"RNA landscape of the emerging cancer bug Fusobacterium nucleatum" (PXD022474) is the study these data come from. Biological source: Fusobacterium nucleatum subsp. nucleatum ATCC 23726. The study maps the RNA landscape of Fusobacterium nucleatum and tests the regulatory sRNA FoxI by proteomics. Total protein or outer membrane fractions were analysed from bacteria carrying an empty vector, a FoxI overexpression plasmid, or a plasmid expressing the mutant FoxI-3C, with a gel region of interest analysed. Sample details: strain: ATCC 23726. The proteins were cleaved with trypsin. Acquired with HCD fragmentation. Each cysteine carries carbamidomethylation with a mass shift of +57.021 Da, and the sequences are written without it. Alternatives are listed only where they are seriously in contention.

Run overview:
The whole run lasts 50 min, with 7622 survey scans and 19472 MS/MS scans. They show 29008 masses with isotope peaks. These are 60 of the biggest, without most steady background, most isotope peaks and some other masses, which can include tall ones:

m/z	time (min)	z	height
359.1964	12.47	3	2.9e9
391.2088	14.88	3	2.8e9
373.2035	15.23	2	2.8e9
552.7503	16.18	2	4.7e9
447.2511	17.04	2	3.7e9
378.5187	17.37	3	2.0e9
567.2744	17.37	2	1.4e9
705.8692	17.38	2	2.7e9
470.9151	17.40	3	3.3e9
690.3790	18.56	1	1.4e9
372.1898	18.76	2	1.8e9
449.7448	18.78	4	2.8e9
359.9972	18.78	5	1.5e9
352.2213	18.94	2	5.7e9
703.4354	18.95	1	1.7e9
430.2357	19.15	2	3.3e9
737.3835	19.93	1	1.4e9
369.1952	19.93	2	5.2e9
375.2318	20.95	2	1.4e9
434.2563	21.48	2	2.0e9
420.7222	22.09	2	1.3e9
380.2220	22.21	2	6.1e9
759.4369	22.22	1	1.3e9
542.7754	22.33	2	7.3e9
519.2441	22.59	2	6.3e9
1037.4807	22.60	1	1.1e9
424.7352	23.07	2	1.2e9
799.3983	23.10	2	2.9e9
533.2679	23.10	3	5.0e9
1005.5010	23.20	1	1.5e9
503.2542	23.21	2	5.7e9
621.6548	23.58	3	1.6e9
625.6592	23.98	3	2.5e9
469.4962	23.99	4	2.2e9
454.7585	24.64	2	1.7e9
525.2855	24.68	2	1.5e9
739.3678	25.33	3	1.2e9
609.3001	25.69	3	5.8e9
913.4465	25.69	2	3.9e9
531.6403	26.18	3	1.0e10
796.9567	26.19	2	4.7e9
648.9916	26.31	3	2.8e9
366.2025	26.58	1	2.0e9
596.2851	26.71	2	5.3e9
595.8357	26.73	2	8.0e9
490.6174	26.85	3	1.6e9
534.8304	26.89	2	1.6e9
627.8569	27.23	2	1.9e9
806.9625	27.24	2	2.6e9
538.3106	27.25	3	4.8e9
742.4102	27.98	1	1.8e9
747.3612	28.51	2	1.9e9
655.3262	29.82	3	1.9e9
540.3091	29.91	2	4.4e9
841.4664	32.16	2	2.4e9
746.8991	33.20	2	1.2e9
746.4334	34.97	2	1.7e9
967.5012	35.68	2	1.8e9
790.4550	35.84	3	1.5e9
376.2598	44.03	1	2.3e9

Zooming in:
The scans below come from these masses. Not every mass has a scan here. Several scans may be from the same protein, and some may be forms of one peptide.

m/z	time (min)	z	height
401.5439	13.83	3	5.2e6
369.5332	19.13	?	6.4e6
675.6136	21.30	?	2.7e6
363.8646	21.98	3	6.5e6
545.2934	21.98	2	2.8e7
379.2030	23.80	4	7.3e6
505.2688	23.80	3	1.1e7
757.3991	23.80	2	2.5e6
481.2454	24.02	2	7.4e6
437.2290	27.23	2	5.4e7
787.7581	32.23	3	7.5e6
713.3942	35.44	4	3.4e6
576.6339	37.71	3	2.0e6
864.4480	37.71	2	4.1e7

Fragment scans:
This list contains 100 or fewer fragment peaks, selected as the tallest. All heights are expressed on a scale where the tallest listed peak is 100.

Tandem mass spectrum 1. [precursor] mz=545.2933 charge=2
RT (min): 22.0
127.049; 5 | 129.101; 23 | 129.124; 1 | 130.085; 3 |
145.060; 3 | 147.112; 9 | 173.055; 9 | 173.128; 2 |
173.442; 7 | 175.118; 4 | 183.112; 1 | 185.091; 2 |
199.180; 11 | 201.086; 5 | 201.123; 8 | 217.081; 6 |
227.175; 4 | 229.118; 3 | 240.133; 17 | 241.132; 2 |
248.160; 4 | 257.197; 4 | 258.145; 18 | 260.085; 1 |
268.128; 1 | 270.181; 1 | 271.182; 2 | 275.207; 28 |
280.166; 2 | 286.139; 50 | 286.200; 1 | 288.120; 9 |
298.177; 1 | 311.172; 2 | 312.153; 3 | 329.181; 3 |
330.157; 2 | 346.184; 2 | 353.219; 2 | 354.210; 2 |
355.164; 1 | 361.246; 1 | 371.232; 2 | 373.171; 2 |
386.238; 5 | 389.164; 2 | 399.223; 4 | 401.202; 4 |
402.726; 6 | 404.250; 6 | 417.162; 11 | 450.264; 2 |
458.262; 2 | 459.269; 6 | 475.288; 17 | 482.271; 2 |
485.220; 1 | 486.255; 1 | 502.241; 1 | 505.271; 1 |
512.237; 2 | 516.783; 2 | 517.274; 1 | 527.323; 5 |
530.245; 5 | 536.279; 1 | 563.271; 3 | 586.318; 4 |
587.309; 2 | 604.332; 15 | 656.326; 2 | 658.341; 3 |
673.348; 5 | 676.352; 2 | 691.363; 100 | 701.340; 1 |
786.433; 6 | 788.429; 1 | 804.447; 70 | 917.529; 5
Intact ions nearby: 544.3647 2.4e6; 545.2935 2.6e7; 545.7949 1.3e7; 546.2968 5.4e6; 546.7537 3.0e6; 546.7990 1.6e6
Ions assigned: 147.112 is y1 +K, 275.207 is y2 +K, 404.250 is y3 +E, 475.288 is y4 +A, 604.332 is y5 +E, 691.363 is y6 +S, 346.184 is y6 2+, 804.447 is y7 +L, 402.726 is y7 2+, 917.529 is y8 +I, 459.269 is y8 2+, 516.783 is y9 2+ +D, 173.055 is b2 +GD, 286.139 is b3 +I, 399.223 is b4 +L, 486.255 is b5 +S, 129.101 is y1-H2O, 130.085 is y1-NH3, 257.197 is y2-H2O, 386.238 is y3-H2O, 458.262 is y4-NH3, 586.318 is y5-H2O, 587.309 is y5-NH3, 673.348 is y6-H2O, 786.433 is y7-H2O, 450.264 is y8-H2O 2+, 268.128 is b3-H2O, 145.060 is a2, 258.145 is a3, 536.279 is precursor-H2O 2+, 173.128 is internal LS-CO, 183.112 is internal LS-H2O, 199.180 is internal IL-CO, 201.086 is internal EA, 201.123 is internal LS, 217.081 is internal SE, 227.175 is internal IL, 229.118 is internal DI, 288.120 is internal SEA, 311.172 is internal AEK-H2O, 329.181 is internal AEK, 401.202 is internal LSEA, 417.162 is internal SEAE
Sequence: GDILSEAEKK
Estimated confidence: 99%
From: Serine/threonine protein kinase (HMPREF0397_2114, D5RFX9)

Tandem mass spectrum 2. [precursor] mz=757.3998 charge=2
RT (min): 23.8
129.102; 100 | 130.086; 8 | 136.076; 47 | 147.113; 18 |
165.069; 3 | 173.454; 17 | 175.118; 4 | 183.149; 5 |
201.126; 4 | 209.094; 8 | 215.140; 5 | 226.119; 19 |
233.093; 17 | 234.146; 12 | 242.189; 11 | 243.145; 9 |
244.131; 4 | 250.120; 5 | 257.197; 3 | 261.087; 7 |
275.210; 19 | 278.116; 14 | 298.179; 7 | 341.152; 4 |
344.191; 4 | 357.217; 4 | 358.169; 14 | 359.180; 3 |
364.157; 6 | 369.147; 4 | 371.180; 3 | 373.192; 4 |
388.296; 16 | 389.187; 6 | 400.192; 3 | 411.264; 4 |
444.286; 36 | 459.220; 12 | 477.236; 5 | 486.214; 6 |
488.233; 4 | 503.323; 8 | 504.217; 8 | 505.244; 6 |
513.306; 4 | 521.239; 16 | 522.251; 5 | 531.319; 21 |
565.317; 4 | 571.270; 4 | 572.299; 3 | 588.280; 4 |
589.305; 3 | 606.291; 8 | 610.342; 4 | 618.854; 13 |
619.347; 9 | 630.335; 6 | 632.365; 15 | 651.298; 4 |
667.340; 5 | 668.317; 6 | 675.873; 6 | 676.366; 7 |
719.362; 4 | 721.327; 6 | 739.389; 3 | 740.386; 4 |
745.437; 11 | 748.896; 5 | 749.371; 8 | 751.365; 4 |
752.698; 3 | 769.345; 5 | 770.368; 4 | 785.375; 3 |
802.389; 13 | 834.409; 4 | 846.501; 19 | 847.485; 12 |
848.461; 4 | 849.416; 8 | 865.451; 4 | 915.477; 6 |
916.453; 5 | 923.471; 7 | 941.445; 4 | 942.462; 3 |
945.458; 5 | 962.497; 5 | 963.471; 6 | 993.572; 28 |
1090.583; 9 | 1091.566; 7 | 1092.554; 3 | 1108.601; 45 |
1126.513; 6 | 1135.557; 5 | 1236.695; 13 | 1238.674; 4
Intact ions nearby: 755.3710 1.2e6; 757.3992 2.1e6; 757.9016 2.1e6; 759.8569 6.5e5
Ions assigned: 147.113 is y1 +K, 275.210 is y2 +K, 388.296 is y3 +L, 503.323 is y4 +D, 632.365 is y5 +E, 846.501 is y7 +TI, 993.572 is y8 +F, 1108.601 is y9 +D, 1236.695 is y10 +K, 618.854 is y10 2+, 675.873 is y11 2+ +N, 278.116 is b2 +YN, 521.239 is b4 +KD, 668.317 is b5 +F, 1126.513 is b9, 129.102 is y1-H2O, 130.086 is y1-NH3, 1090.583 is y9-H2O, 1091.566 is y9-NH3, 610.342 is y10-NH3 2+, 261.087 is b2-NH3, 389.187 is b3-NH3, 504.217 is b4-NH3, 250.120 is a2, 748.896 is precursor-NH3 2+, 357.217 is internal DLK, 364.157 is internal DFT, 477.236 is internal DFTI, 505.244 is internal NKDF, 136.076 is immonium Y
Sequence: YNKDFTIEDLKK
Estimated confidence: 99%
From: Serine/threonine protein kinase (HMPREF0397_2114, D5RFX9)

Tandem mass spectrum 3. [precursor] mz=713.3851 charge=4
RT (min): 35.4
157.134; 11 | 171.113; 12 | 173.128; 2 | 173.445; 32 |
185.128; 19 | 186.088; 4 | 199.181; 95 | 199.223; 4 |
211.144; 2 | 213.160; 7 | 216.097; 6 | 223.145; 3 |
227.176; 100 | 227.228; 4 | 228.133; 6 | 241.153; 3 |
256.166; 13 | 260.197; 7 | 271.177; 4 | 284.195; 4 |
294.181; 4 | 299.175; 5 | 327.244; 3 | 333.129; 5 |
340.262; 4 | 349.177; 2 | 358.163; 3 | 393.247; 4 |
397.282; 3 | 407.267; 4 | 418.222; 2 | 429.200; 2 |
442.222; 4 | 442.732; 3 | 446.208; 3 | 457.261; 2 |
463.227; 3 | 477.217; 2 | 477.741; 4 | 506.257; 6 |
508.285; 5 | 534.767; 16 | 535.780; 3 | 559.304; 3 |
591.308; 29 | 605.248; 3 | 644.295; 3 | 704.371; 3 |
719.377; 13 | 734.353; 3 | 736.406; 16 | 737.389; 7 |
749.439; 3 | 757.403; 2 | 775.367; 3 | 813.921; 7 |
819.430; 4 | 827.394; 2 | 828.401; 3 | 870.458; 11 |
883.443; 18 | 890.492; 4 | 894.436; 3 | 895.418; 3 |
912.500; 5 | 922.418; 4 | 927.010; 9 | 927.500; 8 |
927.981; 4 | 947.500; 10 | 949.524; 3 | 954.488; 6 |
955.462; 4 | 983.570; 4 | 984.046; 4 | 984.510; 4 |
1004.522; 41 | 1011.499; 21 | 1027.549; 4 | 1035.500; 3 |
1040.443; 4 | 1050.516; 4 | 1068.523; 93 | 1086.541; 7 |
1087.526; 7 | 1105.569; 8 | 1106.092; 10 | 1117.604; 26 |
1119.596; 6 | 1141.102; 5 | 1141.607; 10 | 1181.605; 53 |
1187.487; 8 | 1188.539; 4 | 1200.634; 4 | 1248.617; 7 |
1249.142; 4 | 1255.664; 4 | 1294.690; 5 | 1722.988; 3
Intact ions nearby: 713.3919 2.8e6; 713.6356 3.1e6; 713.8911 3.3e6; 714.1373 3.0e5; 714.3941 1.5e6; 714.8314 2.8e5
Ions assigned: 294.181 is y2 +FK, 393.247 is y3 +V, 508.285 is y4 +D, 1027.549 is y8, 1255.664 is y10 +DI, 813.921 is y13 2+ +NEK, 870.458 is y14 2+ +L, 927.010 is y15 2+ +I, 1105.569 is y18 2+ +DEL, 737.389 is y18 3+, 1141.102 is y19 2+ +A, 185.128 is b2 +IA, 256.166 is b3 +A, 912.500 is b17 2+, 157.134 is a2, 1141.607 is y19 2+ M+1
Sequence: IAAVTNADELILNEKDIDYLKDVFK
Estimated confidence: 90%
From: Serine/threonine protein kinase (HMPREF0397_2114, D5RFX9)

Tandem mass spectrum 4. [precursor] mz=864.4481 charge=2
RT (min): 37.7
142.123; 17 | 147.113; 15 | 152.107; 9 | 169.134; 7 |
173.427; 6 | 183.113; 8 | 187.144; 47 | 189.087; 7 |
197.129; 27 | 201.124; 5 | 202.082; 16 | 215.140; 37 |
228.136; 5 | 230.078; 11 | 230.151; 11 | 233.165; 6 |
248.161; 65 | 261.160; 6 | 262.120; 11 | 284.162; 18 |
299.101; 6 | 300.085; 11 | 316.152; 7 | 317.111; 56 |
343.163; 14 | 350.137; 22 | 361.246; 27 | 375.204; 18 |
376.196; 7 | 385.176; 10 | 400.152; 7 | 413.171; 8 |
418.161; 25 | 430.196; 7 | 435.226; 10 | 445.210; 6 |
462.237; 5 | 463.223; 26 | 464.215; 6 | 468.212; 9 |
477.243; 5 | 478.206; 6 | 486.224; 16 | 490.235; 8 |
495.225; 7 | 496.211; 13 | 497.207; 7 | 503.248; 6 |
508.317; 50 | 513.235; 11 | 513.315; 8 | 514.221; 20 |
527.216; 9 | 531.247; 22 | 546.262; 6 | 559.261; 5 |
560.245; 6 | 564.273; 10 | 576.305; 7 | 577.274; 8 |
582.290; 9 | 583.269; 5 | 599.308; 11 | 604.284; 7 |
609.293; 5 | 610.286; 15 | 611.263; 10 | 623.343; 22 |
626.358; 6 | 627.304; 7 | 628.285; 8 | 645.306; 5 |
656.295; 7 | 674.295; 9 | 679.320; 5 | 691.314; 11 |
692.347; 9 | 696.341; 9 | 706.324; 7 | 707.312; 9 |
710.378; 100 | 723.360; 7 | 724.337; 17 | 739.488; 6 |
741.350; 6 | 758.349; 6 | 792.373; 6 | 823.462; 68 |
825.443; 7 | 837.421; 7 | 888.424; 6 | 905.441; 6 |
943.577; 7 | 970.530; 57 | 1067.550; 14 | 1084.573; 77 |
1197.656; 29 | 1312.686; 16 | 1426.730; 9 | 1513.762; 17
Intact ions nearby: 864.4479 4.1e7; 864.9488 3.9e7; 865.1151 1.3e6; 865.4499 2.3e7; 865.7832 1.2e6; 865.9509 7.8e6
Ions assigned: 147.113 is y1 +K, 248.161 is y2 +T, 361.246 is y3 +I, 508.317 is y4 +F, 623.343 is y5 +D, 710.378 is y6 +S, 823.462 is y7 +I, 970.530 is y8 +F, 1084.573 is y9 +N, 1197.656 is y10 +L, 1312.686 is y11 +D, 1426.730 is y12 +N, 1513.762 is y13 +S, 215.140 is b2 +LT, 531.247 is b5 +SND, 905.441 is b8 +LNF, 230.151 is y2-H2O, 1067.550 is y9-NH3, 197.129 is b2-H2O, 284.162 is b3-H2O, 513.235 is b5-H2O, 514.221 is b5-NH3, 627.304 is b6-NH3, 741.350 is b7-NH3, 187.144 is a2, 503.248 is a5, 183.113 is internal IS-H2O, 189.087 is internal TS, 201.124 is internal IS, 202.082 is internal SN, 228.136 is internal LN, 230.078 is internal ND, 233.165 is internal FI-CO, 261.160 is internal FI, 262.120 is internal NF, 299.101 is internal SND-H2O, 316.152 is internal ISD, 317.111 is internal SND, 343.163 is internal NDL, 350.137 is internal SDF, 375.204 is internal LNF, 418.161 is internal TSND, 430.196 is internal SNDL, 462.237 is internal NFIS, 463.223 is internal FISD, 490.235 is internal DLNF
Sequence: LTSNDLNFISDFITK
Estimated confidence: 99%
From: Serine/threonine protein kinase (HMPREF0397_2114, D5RFX9)

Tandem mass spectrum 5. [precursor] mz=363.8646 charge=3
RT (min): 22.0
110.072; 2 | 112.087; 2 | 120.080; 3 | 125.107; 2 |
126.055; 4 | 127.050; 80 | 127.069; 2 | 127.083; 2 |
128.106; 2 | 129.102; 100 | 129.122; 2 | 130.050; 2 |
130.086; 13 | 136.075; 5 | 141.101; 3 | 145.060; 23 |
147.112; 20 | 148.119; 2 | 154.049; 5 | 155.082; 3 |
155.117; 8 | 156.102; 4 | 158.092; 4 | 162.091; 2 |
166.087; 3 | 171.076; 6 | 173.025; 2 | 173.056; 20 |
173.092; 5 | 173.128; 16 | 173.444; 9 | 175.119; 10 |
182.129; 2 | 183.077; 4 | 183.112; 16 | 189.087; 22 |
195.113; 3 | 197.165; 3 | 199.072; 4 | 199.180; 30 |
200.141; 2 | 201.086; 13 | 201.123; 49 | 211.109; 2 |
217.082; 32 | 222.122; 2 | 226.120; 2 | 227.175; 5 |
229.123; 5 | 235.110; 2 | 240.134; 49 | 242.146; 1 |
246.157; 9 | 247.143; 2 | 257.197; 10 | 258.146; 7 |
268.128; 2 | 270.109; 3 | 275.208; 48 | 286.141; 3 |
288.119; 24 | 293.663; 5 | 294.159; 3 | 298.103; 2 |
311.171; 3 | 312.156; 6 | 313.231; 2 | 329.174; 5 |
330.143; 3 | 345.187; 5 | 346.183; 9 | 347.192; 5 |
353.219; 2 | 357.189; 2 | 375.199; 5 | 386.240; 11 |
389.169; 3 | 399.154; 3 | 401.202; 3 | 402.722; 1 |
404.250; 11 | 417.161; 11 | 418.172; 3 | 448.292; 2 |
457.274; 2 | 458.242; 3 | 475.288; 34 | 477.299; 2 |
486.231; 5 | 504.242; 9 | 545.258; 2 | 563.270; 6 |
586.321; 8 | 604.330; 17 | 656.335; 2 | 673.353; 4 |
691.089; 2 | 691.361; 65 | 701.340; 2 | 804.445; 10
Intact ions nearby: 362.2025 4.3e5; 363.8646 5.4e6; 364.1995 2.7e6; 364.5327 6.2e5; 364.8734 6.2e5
Same neutral mass as scan 1, at another charge and at about the same time. The peaks in common include that scan's y2, y3, y4, y5, y6, y6 2+, y7 and y7 2+.
Ions assigned: 147.112 is y1 +K, 275.208 is y2 +K, 404.250 is y3 +E, 475.288 is y4 +A, 604.330 is y5 +E, 691.361 is y6 +S, 346.183 is y6 2+, 804.445 is y7 +L, 402.722 is y7 2+, 173.056 is b2 +GD, 286.141 is b3 +I, 129.102 is y1-H2O, 130.086 is y1-NH3, 257.197 is y2-H2O, 386.240 is y3-H2O, 457.274 is y4-H2O, 586.321 is y5-H2O, 293.663 is y5-H2O 2+, 294.159 is y5-NH3 2+, 673.353 is y6-H2O, 268.128 is b3-H2O, 145.060 is a2, 258.146 is a3, 270.109 is internal SEA-H2O, 288.119 is internal SEA, 401.202 is internal LSEA, 417.161 is internal SEAE
Sequence: GDILSEAEKK
Estimated confidence: 99%
From: Serine/threonine protein kinase (HMPREF0397_2114, D5RFX9)

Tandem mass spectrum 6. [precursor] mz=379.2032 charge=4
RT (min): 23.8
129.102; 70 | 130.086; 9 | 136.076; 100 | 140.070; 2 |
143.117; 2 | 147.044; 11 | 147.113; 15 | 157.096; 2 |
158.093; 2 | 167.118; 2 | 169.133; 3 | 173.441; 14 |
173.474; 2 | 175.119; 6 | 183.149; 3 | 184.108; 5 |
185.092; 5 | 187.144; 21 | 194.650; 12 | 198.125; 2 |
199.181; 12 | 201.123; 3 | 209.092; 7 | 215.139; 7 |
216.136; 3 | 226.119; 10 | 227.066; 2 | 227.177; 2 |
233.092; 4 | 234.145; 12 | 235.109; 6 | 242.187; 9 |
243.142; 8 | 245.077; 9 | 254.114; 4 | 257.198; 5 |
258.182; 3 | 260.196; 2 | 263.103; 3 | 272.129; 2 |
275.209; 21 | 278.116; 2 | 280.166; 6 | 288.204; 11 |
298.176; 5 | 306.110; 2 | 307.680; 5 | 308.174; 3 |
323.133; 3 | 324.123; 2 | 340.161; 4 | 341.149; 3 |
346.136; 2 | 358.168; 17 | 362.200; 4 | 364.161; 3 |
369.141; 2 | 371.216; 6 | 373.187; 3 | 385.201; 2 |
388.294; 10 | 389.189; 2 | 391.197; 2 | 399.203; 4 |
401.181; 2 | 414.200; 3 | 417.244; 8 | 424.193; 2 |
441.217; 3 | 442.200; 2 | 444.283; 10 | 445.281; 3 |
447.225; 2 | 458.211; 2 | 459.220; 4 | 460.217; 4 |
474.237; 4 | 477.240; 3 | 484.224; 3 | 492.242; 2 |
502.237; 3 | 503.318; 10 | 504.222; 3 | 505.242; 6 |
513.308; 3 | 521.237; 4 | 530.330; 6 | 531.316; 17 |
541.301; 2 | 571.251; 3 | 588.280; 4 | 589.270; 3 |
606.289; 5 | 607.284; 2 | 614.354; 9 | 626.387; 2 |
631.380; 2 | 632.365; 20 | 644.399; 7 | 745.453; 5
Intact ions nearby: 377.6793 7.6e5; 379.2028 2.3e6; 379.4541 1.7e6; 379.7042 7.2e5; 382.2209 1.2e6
Same neutral mass as scan 2, in a different charge state and at about the same time. Recurring here: scan 2's b2, b4, y1, y2, y3, y4 and y5.
Ions assigned: 147.113 is y1 +K, 275.209 is y2 +K, 388.294 is y3 +L, 194.650 is y3 2+, 503.318 is y4 +D, 632.365 is y5 +E, 745.453 is y6 +I, 278.116 is b2 +YN, 521.237 is b4 +KD, 129.102 is y1-H2O, 130.086 is y1-NH3, 257.198 is y2-H2O, 258.182 is y2-NH3, 614.354 is y5-H2O, 307.680 is y5-H2O 2+, 308.174 is y5-NH3 2+, 389.189 is b3-NH3, 391.197 is internal KDF, 505.242 is internal NKDF, 136.076 is immonium Y
Sequence: YNKDFTIEDLKK
Estimated confidence: 99%
From: Serine/threonine protein kinase (HMPREF0397_2114, D5RFX9)

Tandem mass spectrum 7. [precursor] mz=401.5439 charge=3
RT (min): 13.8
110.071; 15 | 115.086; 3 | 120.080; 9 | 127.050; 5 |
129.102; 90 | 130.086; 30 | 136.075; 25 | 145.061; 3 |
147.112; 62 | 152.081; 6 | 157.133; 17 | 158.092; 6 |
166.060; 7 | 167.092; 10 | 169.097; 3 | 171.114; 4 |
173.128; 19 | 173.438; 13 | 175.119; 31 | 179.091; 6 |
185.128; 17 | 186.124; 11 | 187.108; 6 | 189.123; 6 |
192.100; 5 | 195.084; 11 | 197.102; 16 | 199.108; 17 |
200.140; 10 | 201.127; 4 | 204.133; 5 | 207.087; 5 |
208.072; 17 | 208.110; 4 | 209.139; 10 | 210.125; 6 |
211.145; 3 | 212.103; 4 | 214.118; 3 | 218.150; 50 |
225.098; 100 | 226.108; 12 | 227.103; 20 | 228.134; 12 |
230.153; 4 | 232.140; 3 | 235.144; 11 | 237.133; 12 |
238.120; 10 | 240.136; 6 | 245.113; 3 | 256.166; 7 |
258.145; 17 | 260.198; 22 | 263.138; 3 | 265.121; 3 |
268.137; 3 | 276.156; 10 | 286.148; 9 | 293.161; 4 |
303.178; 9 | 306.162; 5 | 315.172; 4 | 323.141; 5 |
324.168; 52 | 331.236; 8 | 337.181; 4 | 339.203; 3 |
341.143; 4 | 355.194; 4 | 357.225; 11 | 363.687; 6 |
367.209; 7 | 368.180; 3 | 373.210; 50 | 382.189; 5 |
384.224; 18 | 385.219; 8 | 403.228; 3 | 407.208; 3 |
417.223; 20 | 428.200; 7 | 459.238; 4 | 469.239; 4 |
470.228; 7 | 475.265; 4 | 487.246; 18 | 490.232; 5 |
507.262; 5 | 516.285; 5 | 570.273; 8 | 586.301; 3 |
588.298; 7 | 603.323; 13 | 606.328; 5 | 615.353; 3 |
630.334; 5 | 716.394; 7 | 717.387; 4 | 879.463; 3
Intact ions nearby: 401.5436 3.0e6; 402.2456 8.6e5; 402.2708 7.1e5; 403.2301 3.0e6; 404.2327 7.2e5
Ions assigned: 147.112 is y1 +K, 276.156 is y2 +E, 373.210 is y3 +P, 187.108 is y3 2+, 487.246 is y4 +N, 615.353 is y5 +K, 716.394 is y6 +T, 879.463 is y7 +Y, 225.098 is b2 +SH, 324.168 is b3 +V, 129.102 is y1-H2O, 130.086 is y1-NH3, 258.145 is y2-H2O, 355.194 is y3-H2O, 469.239 is y4-H2O, 470.228 is y4-NH3, 207.087 is b2-H2O, 306.162 is b3-H2O, 570.273 is b5-H2O, 197.102 is a2, 341.143 is internal NPE, 110.071 is immonium H, 136.075 is immonium Y
Sequence: SHVYTKNPEK
Estimated confidence: 99%
From: Serine/threonine protein kinase (HMPREF0397_2114, D5RFX9)

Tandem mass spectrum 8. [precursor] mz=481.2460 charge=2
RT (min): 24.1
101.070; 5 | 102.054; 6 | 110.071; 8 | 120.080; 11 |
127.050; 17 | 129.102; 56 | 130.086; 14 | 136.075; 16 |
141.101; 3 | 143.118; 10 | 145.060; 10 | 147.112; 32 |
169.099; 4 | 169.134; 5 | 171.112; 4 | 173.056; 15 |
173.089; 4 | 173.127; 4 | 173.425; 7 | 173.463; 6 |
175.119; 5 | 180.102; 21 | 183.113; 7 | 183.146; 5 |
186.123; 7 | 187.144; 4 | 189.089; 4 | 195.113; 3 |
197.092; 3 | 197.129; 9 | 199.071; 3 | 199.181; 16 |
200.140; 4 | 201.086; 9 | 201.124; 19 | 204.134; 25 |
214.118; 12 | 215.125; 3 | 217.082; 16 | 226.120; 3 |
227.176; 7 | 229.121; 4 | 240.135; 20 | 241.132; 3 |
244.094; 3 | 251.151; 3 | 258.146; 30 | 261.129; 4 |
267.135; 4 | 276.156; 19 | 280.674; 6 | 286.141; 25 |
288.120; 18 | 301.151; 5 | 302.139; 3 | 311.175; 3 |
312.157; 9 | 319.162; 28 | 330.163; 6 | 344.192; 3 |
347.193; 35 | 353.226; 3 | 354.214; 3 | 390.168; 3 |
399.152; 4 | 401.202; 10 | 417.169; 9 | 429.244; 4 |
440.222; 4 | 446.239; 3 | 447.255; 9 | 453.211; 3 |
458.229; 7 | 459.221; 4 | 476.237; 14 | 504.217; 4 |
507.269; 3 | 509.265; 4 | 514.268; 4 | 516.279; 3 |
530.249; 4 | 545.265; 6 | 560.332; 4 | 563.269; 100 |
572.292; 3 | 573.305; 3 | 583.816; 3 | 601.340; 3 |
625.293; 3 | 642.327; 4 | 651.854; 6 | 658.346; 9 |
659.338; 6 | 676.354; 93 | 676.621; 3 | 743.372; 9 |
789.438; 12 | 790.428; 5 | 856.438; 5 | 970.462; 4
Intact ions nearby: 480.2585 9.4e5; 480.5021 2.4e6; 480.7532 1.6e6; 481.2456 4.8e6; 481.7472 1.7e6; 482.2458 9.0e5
Compared with scan 5, this peptide measures about 128.09 Da lighter. Shared peaks include that scan's b2, b3 and y1. Moved by the same mass: scan 5's y3 to 276.156 (y2 here), y4 to 347.193 (y3 here), y5 to 476.237 (y4 here), y6 to 563.269 (y5 here), y7 to 676.354 (y6 here).
Ions assigned: 147.112 is y1 +K, 276.156 is y2 +E, 347.193 is y3 +A, 476.237 is y4 +E, 563.269 is y5 +S, 676.354 is y6 +L, 789.438 is y7 +I, 173.056 is b2 +GD, 286.141 is b3 +I, 129.102 is y1-H2O, 130.086 is y1-NH3, 330.163 is y3-NH3, 458.229 is y4-H2O, 658.346 is y6-H2O, 145.060 is a2, 258.146 is a3, 183.113 is internal LS-H2O, 189.089 is internal SE-CO, 199.071 is internal SE-H2O, 199.181 is internal IL-CO, 201.086 is internal EA, 201.124 is internal LS, 217.082 is internal SE, 227.176 is internal IL, 229.121 is internal DI, 288.120 is internal SEA, 401.202 is internal LSEA, 102.054 is immonium E
Sequence: GDILSEAEK
Estimated confidence: 99%
From: Serine/threonine protein kinase (HMPREF0397_2114, D5RFX9)

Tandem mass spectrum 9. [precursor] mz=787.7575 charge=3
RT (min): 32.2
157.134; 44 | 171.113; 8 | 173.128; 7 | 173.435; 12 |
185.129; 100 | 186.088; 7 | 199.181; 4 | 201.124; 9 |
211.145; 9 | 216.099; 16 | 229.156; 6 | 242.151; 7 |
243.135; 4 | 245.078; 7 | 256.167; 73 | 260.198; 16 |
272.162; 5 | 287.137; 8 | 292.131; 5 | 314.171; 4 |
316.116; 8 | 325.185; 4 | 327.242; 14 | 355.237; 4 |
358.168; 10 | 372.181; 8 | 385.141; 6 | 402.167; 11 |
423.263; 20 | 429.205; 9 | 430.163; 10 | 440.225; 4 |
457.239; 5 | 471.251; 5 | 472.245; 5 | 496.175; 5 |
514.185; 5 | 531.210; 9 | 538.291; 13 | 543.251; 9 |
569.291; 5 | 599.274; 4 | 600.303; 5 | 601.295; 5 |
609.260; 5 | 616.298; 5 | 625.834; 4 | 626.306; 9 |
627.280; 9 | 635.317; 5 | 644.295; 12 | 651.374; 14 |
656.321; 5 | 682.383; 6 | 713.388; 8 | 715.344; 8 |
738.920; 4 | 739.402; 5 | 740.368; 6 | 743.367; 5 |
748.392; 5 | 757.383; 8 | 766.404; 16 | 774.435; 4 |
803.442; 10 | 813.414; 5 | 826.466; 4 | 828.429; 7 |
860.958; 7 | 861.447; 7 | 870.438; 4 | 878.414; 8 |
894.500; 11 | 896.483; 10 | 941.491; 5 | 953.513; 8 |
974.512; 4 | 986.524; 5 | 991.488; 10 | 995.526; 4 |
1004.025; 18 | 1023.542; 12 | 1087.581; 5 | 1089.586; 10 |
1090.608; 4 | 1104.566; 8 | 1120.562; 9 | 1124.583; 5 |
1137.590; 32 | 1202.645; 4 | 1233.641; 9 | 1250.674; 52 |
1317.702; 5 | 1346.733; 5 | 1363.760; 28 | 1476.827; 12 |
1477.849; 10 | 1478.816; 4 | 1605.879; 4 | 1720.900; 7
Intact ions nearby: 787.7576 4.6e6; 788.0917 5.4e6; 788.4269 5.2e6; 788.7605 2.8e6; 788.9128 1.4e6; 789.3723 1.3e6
Compared with scan 3, this peptide measures about 489.26 Da lighter. Recurring here: scan 3's b2 and b3. Shifted by that mass, divided by the ion's charge: that scan's y8 to 538.291 (y4 here), y10 to 766.404 (y6 here), y13 2+ to 569.291 (y9 2+ here), y14 2+ to 625.834 (y10 2+ here), y15 2+ to 682.383 (y11 2+ here).
Ions assigned: 260.198 is y2 +LK, 423.263 is y3 +Y, 538.291 is y4 +D, 651.374 is y5 +I, 766.404 is y6 +D, 894.500 is y7 +K, 1023.542 is y8 +E, 1137.590 is y9 +N, 569.291 is y9 2+, 1250.674 is y10 +L, 625.834 is y10 2+, 1363.760 is y11 +I, 682.383 is y11 2+, 1476.827 is y12 +L, 738.920 is y12 2+, 1605.879 is y13 +E, 803.442 is y13 2+, 1720.900 is y14 +D, 860.958 is y14 2+, 896.483 is y15 2+ +A, 953.513 is y16 2+ +N, 1004.025 is y17 2+ +T, 1124.583 is y20 2+ +AAV, 185.129 is b2 +IA, 256.167 is b3 +A, 355.237 is b4 +V, 748.392 is y6-H2O, 1120.562 is y9-NH3, 1233.641 is y10-NH3, 1346.733 is y11-NH3, 995.526 is y17-NH3 2+, 157.134 is a2, 327.242 is a4, 171.113 is internal AV, 173.128 is internal VT-CO, 186.088 is internal NA, 201.124 is internal VT, 216.099 is internal TN, 242.151 is internal AAV, 243.135 is internal EL, 245.078 is internal DE, 272.162 is internal AVT, 287.137 is internal TNA, 316.116 is internal ADE, 402.167 is internal TNAD, 472.245 is internal KDID
Sequence: IAAVTNADELILNEKDIDYLK
Estimated confidence: 99%
From: Serine/threonine protein kinase (HMPREF0397_2114, D5RFX9)

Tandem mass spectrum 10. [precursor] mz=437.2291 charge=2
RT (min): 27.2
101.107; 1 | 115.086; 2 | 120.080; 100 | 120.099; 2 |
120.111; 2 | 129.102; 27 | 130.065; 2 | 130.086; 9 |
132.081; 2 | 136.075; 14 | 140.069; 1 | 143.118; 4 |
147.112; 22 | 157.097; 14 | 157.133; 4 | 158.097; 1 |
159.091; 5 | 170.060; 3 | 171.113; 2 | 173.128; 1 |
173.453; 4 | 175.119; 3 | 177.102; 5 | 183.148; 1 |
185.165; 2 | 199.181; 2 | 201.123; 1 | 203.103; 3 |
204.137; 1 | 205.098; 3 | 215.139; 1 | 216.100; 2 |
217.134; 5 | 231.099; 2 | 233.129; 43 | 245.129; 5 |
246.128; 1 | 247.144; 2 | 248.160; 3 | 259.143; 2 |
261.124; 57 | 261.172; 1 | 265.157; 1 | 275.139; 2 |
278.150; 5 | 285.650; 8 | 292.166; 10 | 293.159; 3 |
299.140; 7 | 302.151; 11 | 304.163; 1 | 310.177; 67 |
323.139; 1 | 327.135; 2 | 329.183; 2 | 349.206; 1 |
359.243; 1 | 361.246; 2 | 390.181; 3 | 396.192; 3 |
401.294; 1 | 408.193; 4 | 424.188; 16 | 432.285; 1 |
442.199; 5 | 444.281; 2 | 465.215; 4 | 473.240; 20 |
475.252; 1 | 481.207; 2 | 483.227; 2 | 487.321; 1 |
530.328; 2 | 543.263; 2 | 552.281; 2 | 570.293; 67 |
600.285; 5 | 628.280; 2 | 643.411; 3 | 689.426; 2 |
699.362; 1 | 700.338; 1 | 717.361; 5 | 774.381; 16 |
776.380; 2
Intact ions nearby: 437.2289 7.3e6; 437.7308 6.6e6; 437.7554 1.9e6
Ions assigned: 147.112 is y1 +K, 310.177 is y2 +Y, 473.240 is y3 +Y, 570.293 is y4 +P, 285.650 is y4 2+, 717.361 is y5 +F, 774.381 is y6 +G, 157.097 is b2 +VG, 304.163 is b3 +F, 130.086 is y1-NH3, 292.166 is y2-H2O, 552.281 is y4-H2O, 700.338 is y5-NH3, 129.102 is a2, 177.102 is internal GF-CO, 205.098 is internal GF, 217.134 is internal FP-CO, 233.129 is internal PY-CO, 245.129 is internal FP, 261.124 is internal PY, 299.140 is internal YY-CO, 302.151 is internal GFP, 327.135 is internal YY, 408.193 is internal FPY, 424.188 is internal PYY, 465.215 is internal GFPY, 101.107 is immonium K, 120.080 is immonium F, 136.075 is immonium Y
Sequence: VGFPYYK
Estimated confidence: 99%
From: Serine/threonine protein kinase (HMPREF0397_2114, D5RFX9)

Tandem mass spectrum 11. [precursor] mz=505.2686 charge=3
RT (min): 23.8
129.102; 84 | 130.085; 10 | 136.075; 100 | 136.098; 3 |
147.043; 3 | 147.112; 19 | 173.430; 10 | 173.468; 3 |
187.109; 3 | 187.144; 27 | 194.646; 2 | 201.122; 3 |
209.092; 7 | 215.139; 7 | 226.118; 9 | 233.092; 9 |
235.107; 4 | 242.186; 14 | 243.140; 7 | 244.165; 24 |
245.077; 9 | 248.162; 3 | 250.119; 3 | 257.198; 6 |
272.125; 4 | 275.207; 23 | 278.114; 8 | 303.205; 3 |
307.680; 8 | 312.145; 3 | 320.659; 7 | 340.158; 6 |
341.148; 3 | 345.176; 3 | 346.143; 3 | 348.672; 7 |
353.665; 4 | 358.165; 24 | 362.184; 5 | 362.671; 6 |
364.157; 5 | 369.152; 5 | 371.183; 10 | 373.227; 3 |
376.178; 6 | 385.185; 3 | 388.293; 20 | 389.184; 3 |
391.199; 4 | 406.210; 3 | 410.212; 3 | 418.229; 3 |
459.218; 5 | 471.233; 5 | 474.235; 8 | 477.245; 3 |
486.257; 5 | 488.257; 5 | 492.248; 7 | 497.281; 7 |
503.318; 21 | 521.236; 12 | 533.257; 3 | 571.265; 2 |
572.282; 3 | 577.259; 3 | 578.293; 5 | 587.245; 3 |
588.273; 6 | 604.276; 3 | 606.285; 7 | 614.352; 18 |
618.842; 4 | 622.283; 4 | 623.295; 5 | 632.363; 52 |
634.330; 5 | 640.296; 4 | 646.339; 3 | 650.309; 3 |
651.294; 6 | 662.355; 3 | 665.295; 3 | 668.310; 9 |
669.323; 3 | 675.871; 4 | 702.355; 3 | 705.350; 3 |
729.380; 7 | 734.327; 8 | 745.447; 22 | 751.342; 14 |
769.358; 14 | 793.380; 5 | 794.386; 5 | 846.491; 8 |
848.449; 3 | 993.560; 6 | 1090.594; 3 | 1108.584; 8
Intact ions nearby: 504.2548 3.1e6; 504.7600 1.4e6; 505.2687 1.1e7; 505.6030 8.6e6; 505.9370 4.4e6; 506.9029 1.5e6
The same neutral mass as scan 6, in a different charge state and at about the same time. Shared peaks include that scan's b4, y1, y2, y3, y3 2+, y4, y5 and y6.
Ions assigned: 147.112 is y1 +K, 275.207 is y2 +K, 388.293 is y3 +L, 194.646 is y3 2+, 503.318 is y4 +D, 632.363 is y5 +E, 745.447 is y6 +I, 373.227 is y6 2+, 846.491 is y7 +T, 993.560 is y8 +F, 497.281 is y8 2+, 1108.584 is y9 +D, 618.842 is y10 2+ +K, 675.871 is y11 2+ +N, 278.114 is b2 +YN, 406.210 is b3 +K, 521.236 is b4 +D, 668.310 is b5 +F, 769.358 is b6 +T, 385.185 is b6 2+, 129.102 is y1-H2O, 130.085 is y1-NH3, 257.198 is y2-H2O, 614.352 is y5-H2O, 307.680 is y5-H2O 2+, 1090.594 is y9-H2O, 389.184 is b3-NH3, 751.342 is b6-H2O, 376.178 is b6-H2O 2+, 250.119 is a2, 187.144 is internal TI-CO, 215.139 is internal TI, 242.186 is internal LK, 245.077 is internal ED, 391.199 is internal KDF, 486.257 is internal EDLK, 492.248 is internal KDFT, 136.075 is immonium Y
Sequence: YNKDFTIEDLKK
Estimated confidence: 99%
From: Serine/threonine protein kinase (HMPREF0397_2114, D5RFX9)

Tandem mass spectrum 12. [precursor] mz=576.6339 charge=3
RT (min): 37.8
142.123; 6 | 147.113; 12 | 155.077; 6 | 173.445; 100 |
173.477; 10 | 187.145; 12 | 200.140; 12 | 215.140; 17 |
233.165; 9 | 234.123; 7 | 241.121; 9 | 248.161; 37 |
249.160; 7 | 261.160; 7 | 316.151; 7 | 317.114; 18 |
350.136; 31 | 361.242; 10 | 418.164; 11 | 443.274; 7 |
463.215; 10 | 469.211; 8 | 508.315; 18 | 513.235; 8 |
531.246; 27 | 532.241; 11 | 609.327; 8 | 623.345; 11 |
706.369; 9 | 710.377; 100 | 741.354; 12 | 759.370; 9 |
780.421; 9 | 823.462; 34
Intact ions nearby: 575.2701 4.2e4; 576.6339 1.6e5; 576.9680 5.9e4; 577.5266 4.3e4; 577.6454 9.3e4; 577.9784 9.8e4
Same neutral mass as scan 4, in a different charge state and at about the same time. Shared peaks include scan 4's b5, y1, y2, y3, y4, y5, y6 and y7.
Ions assigned: 147.113 is y1 +K, 248.161 is y2 +T, 361.242 is y3 +I, 508.315 is y4 +F, 623.345 is y5 +D, 710.377 is y6 +S, 823.462 is y7 +I, 215.140 is b2 +LT, 531.246 is b5 +SND, 513.235 is b5-H2O, 741.354 is b7-NH3, 187.145 is a2, 233.165 is internal FI-CO, 261.160 is internal FI, 316.151 is internal ISD, 350.136 is internal SDF
Sequence: LTSNDLNFISDFITK
Estimated confidence: 99%
From: Serine/threonine protein kinase (HMPREF0397_2114, D5RFX9)

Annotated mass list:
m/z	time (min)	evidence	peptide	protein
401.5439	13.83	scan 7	SHVYTKNPEK	Serine/threonine protein kinase (D5RFX9)
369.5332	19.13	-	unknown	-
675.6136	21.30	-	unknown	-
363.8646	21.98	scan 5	GDILSEAEKK	Serine/threonine protein kinase (D5RFX9)
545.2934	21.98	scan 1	GDILSEAEKK	Serine/threonine protein kinase (D5RFX9)
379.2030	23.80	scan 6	YNKDFTIEDLKK	Serine/threonine protein kinase (D5RFX9)
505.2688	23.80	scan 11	YNKDFTIEDLKK	Serine/threonine protein kinase (D5RFX9)
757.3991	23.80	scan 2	YNKDFTIEDLKK	Serine/threonine protein kinase (D5RFX9)
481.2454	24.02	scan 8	GDILSEAEK	Serine/threonine protein kinase (D5RFX9)
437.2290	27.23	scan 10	VGFPYYK	Serine/threonine protein kinase (D5RFX9)
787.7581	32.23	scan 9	IAAVTNADELILNEKDIDYLK	Serine/threonine protein kinase (D5RFX9)
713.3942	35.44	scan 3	IAAVTNADELILNEKDIDYLKDVFK	Serine/threonine protein kinase (D5RFX9)
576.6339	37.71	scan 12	LTSNDLNFISDFITK	Serine/threonine protein kinase (D5RFX9)
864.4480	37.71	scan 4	LTSNDLNFISDFITK	Serine/threonine protein kinase (D5RFX9)

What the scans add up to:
- Scans 1, 2, 3, 4, 5, 6, 7, 8, 9, 10, 11 and 12: 8 peptides of Serine/threonine protein kinase (HMPREF0397_2114, D5RFX9). These scans cover residues 262-271, 280-304, 330-336, 338-349 and 366-390 of its 427 residues.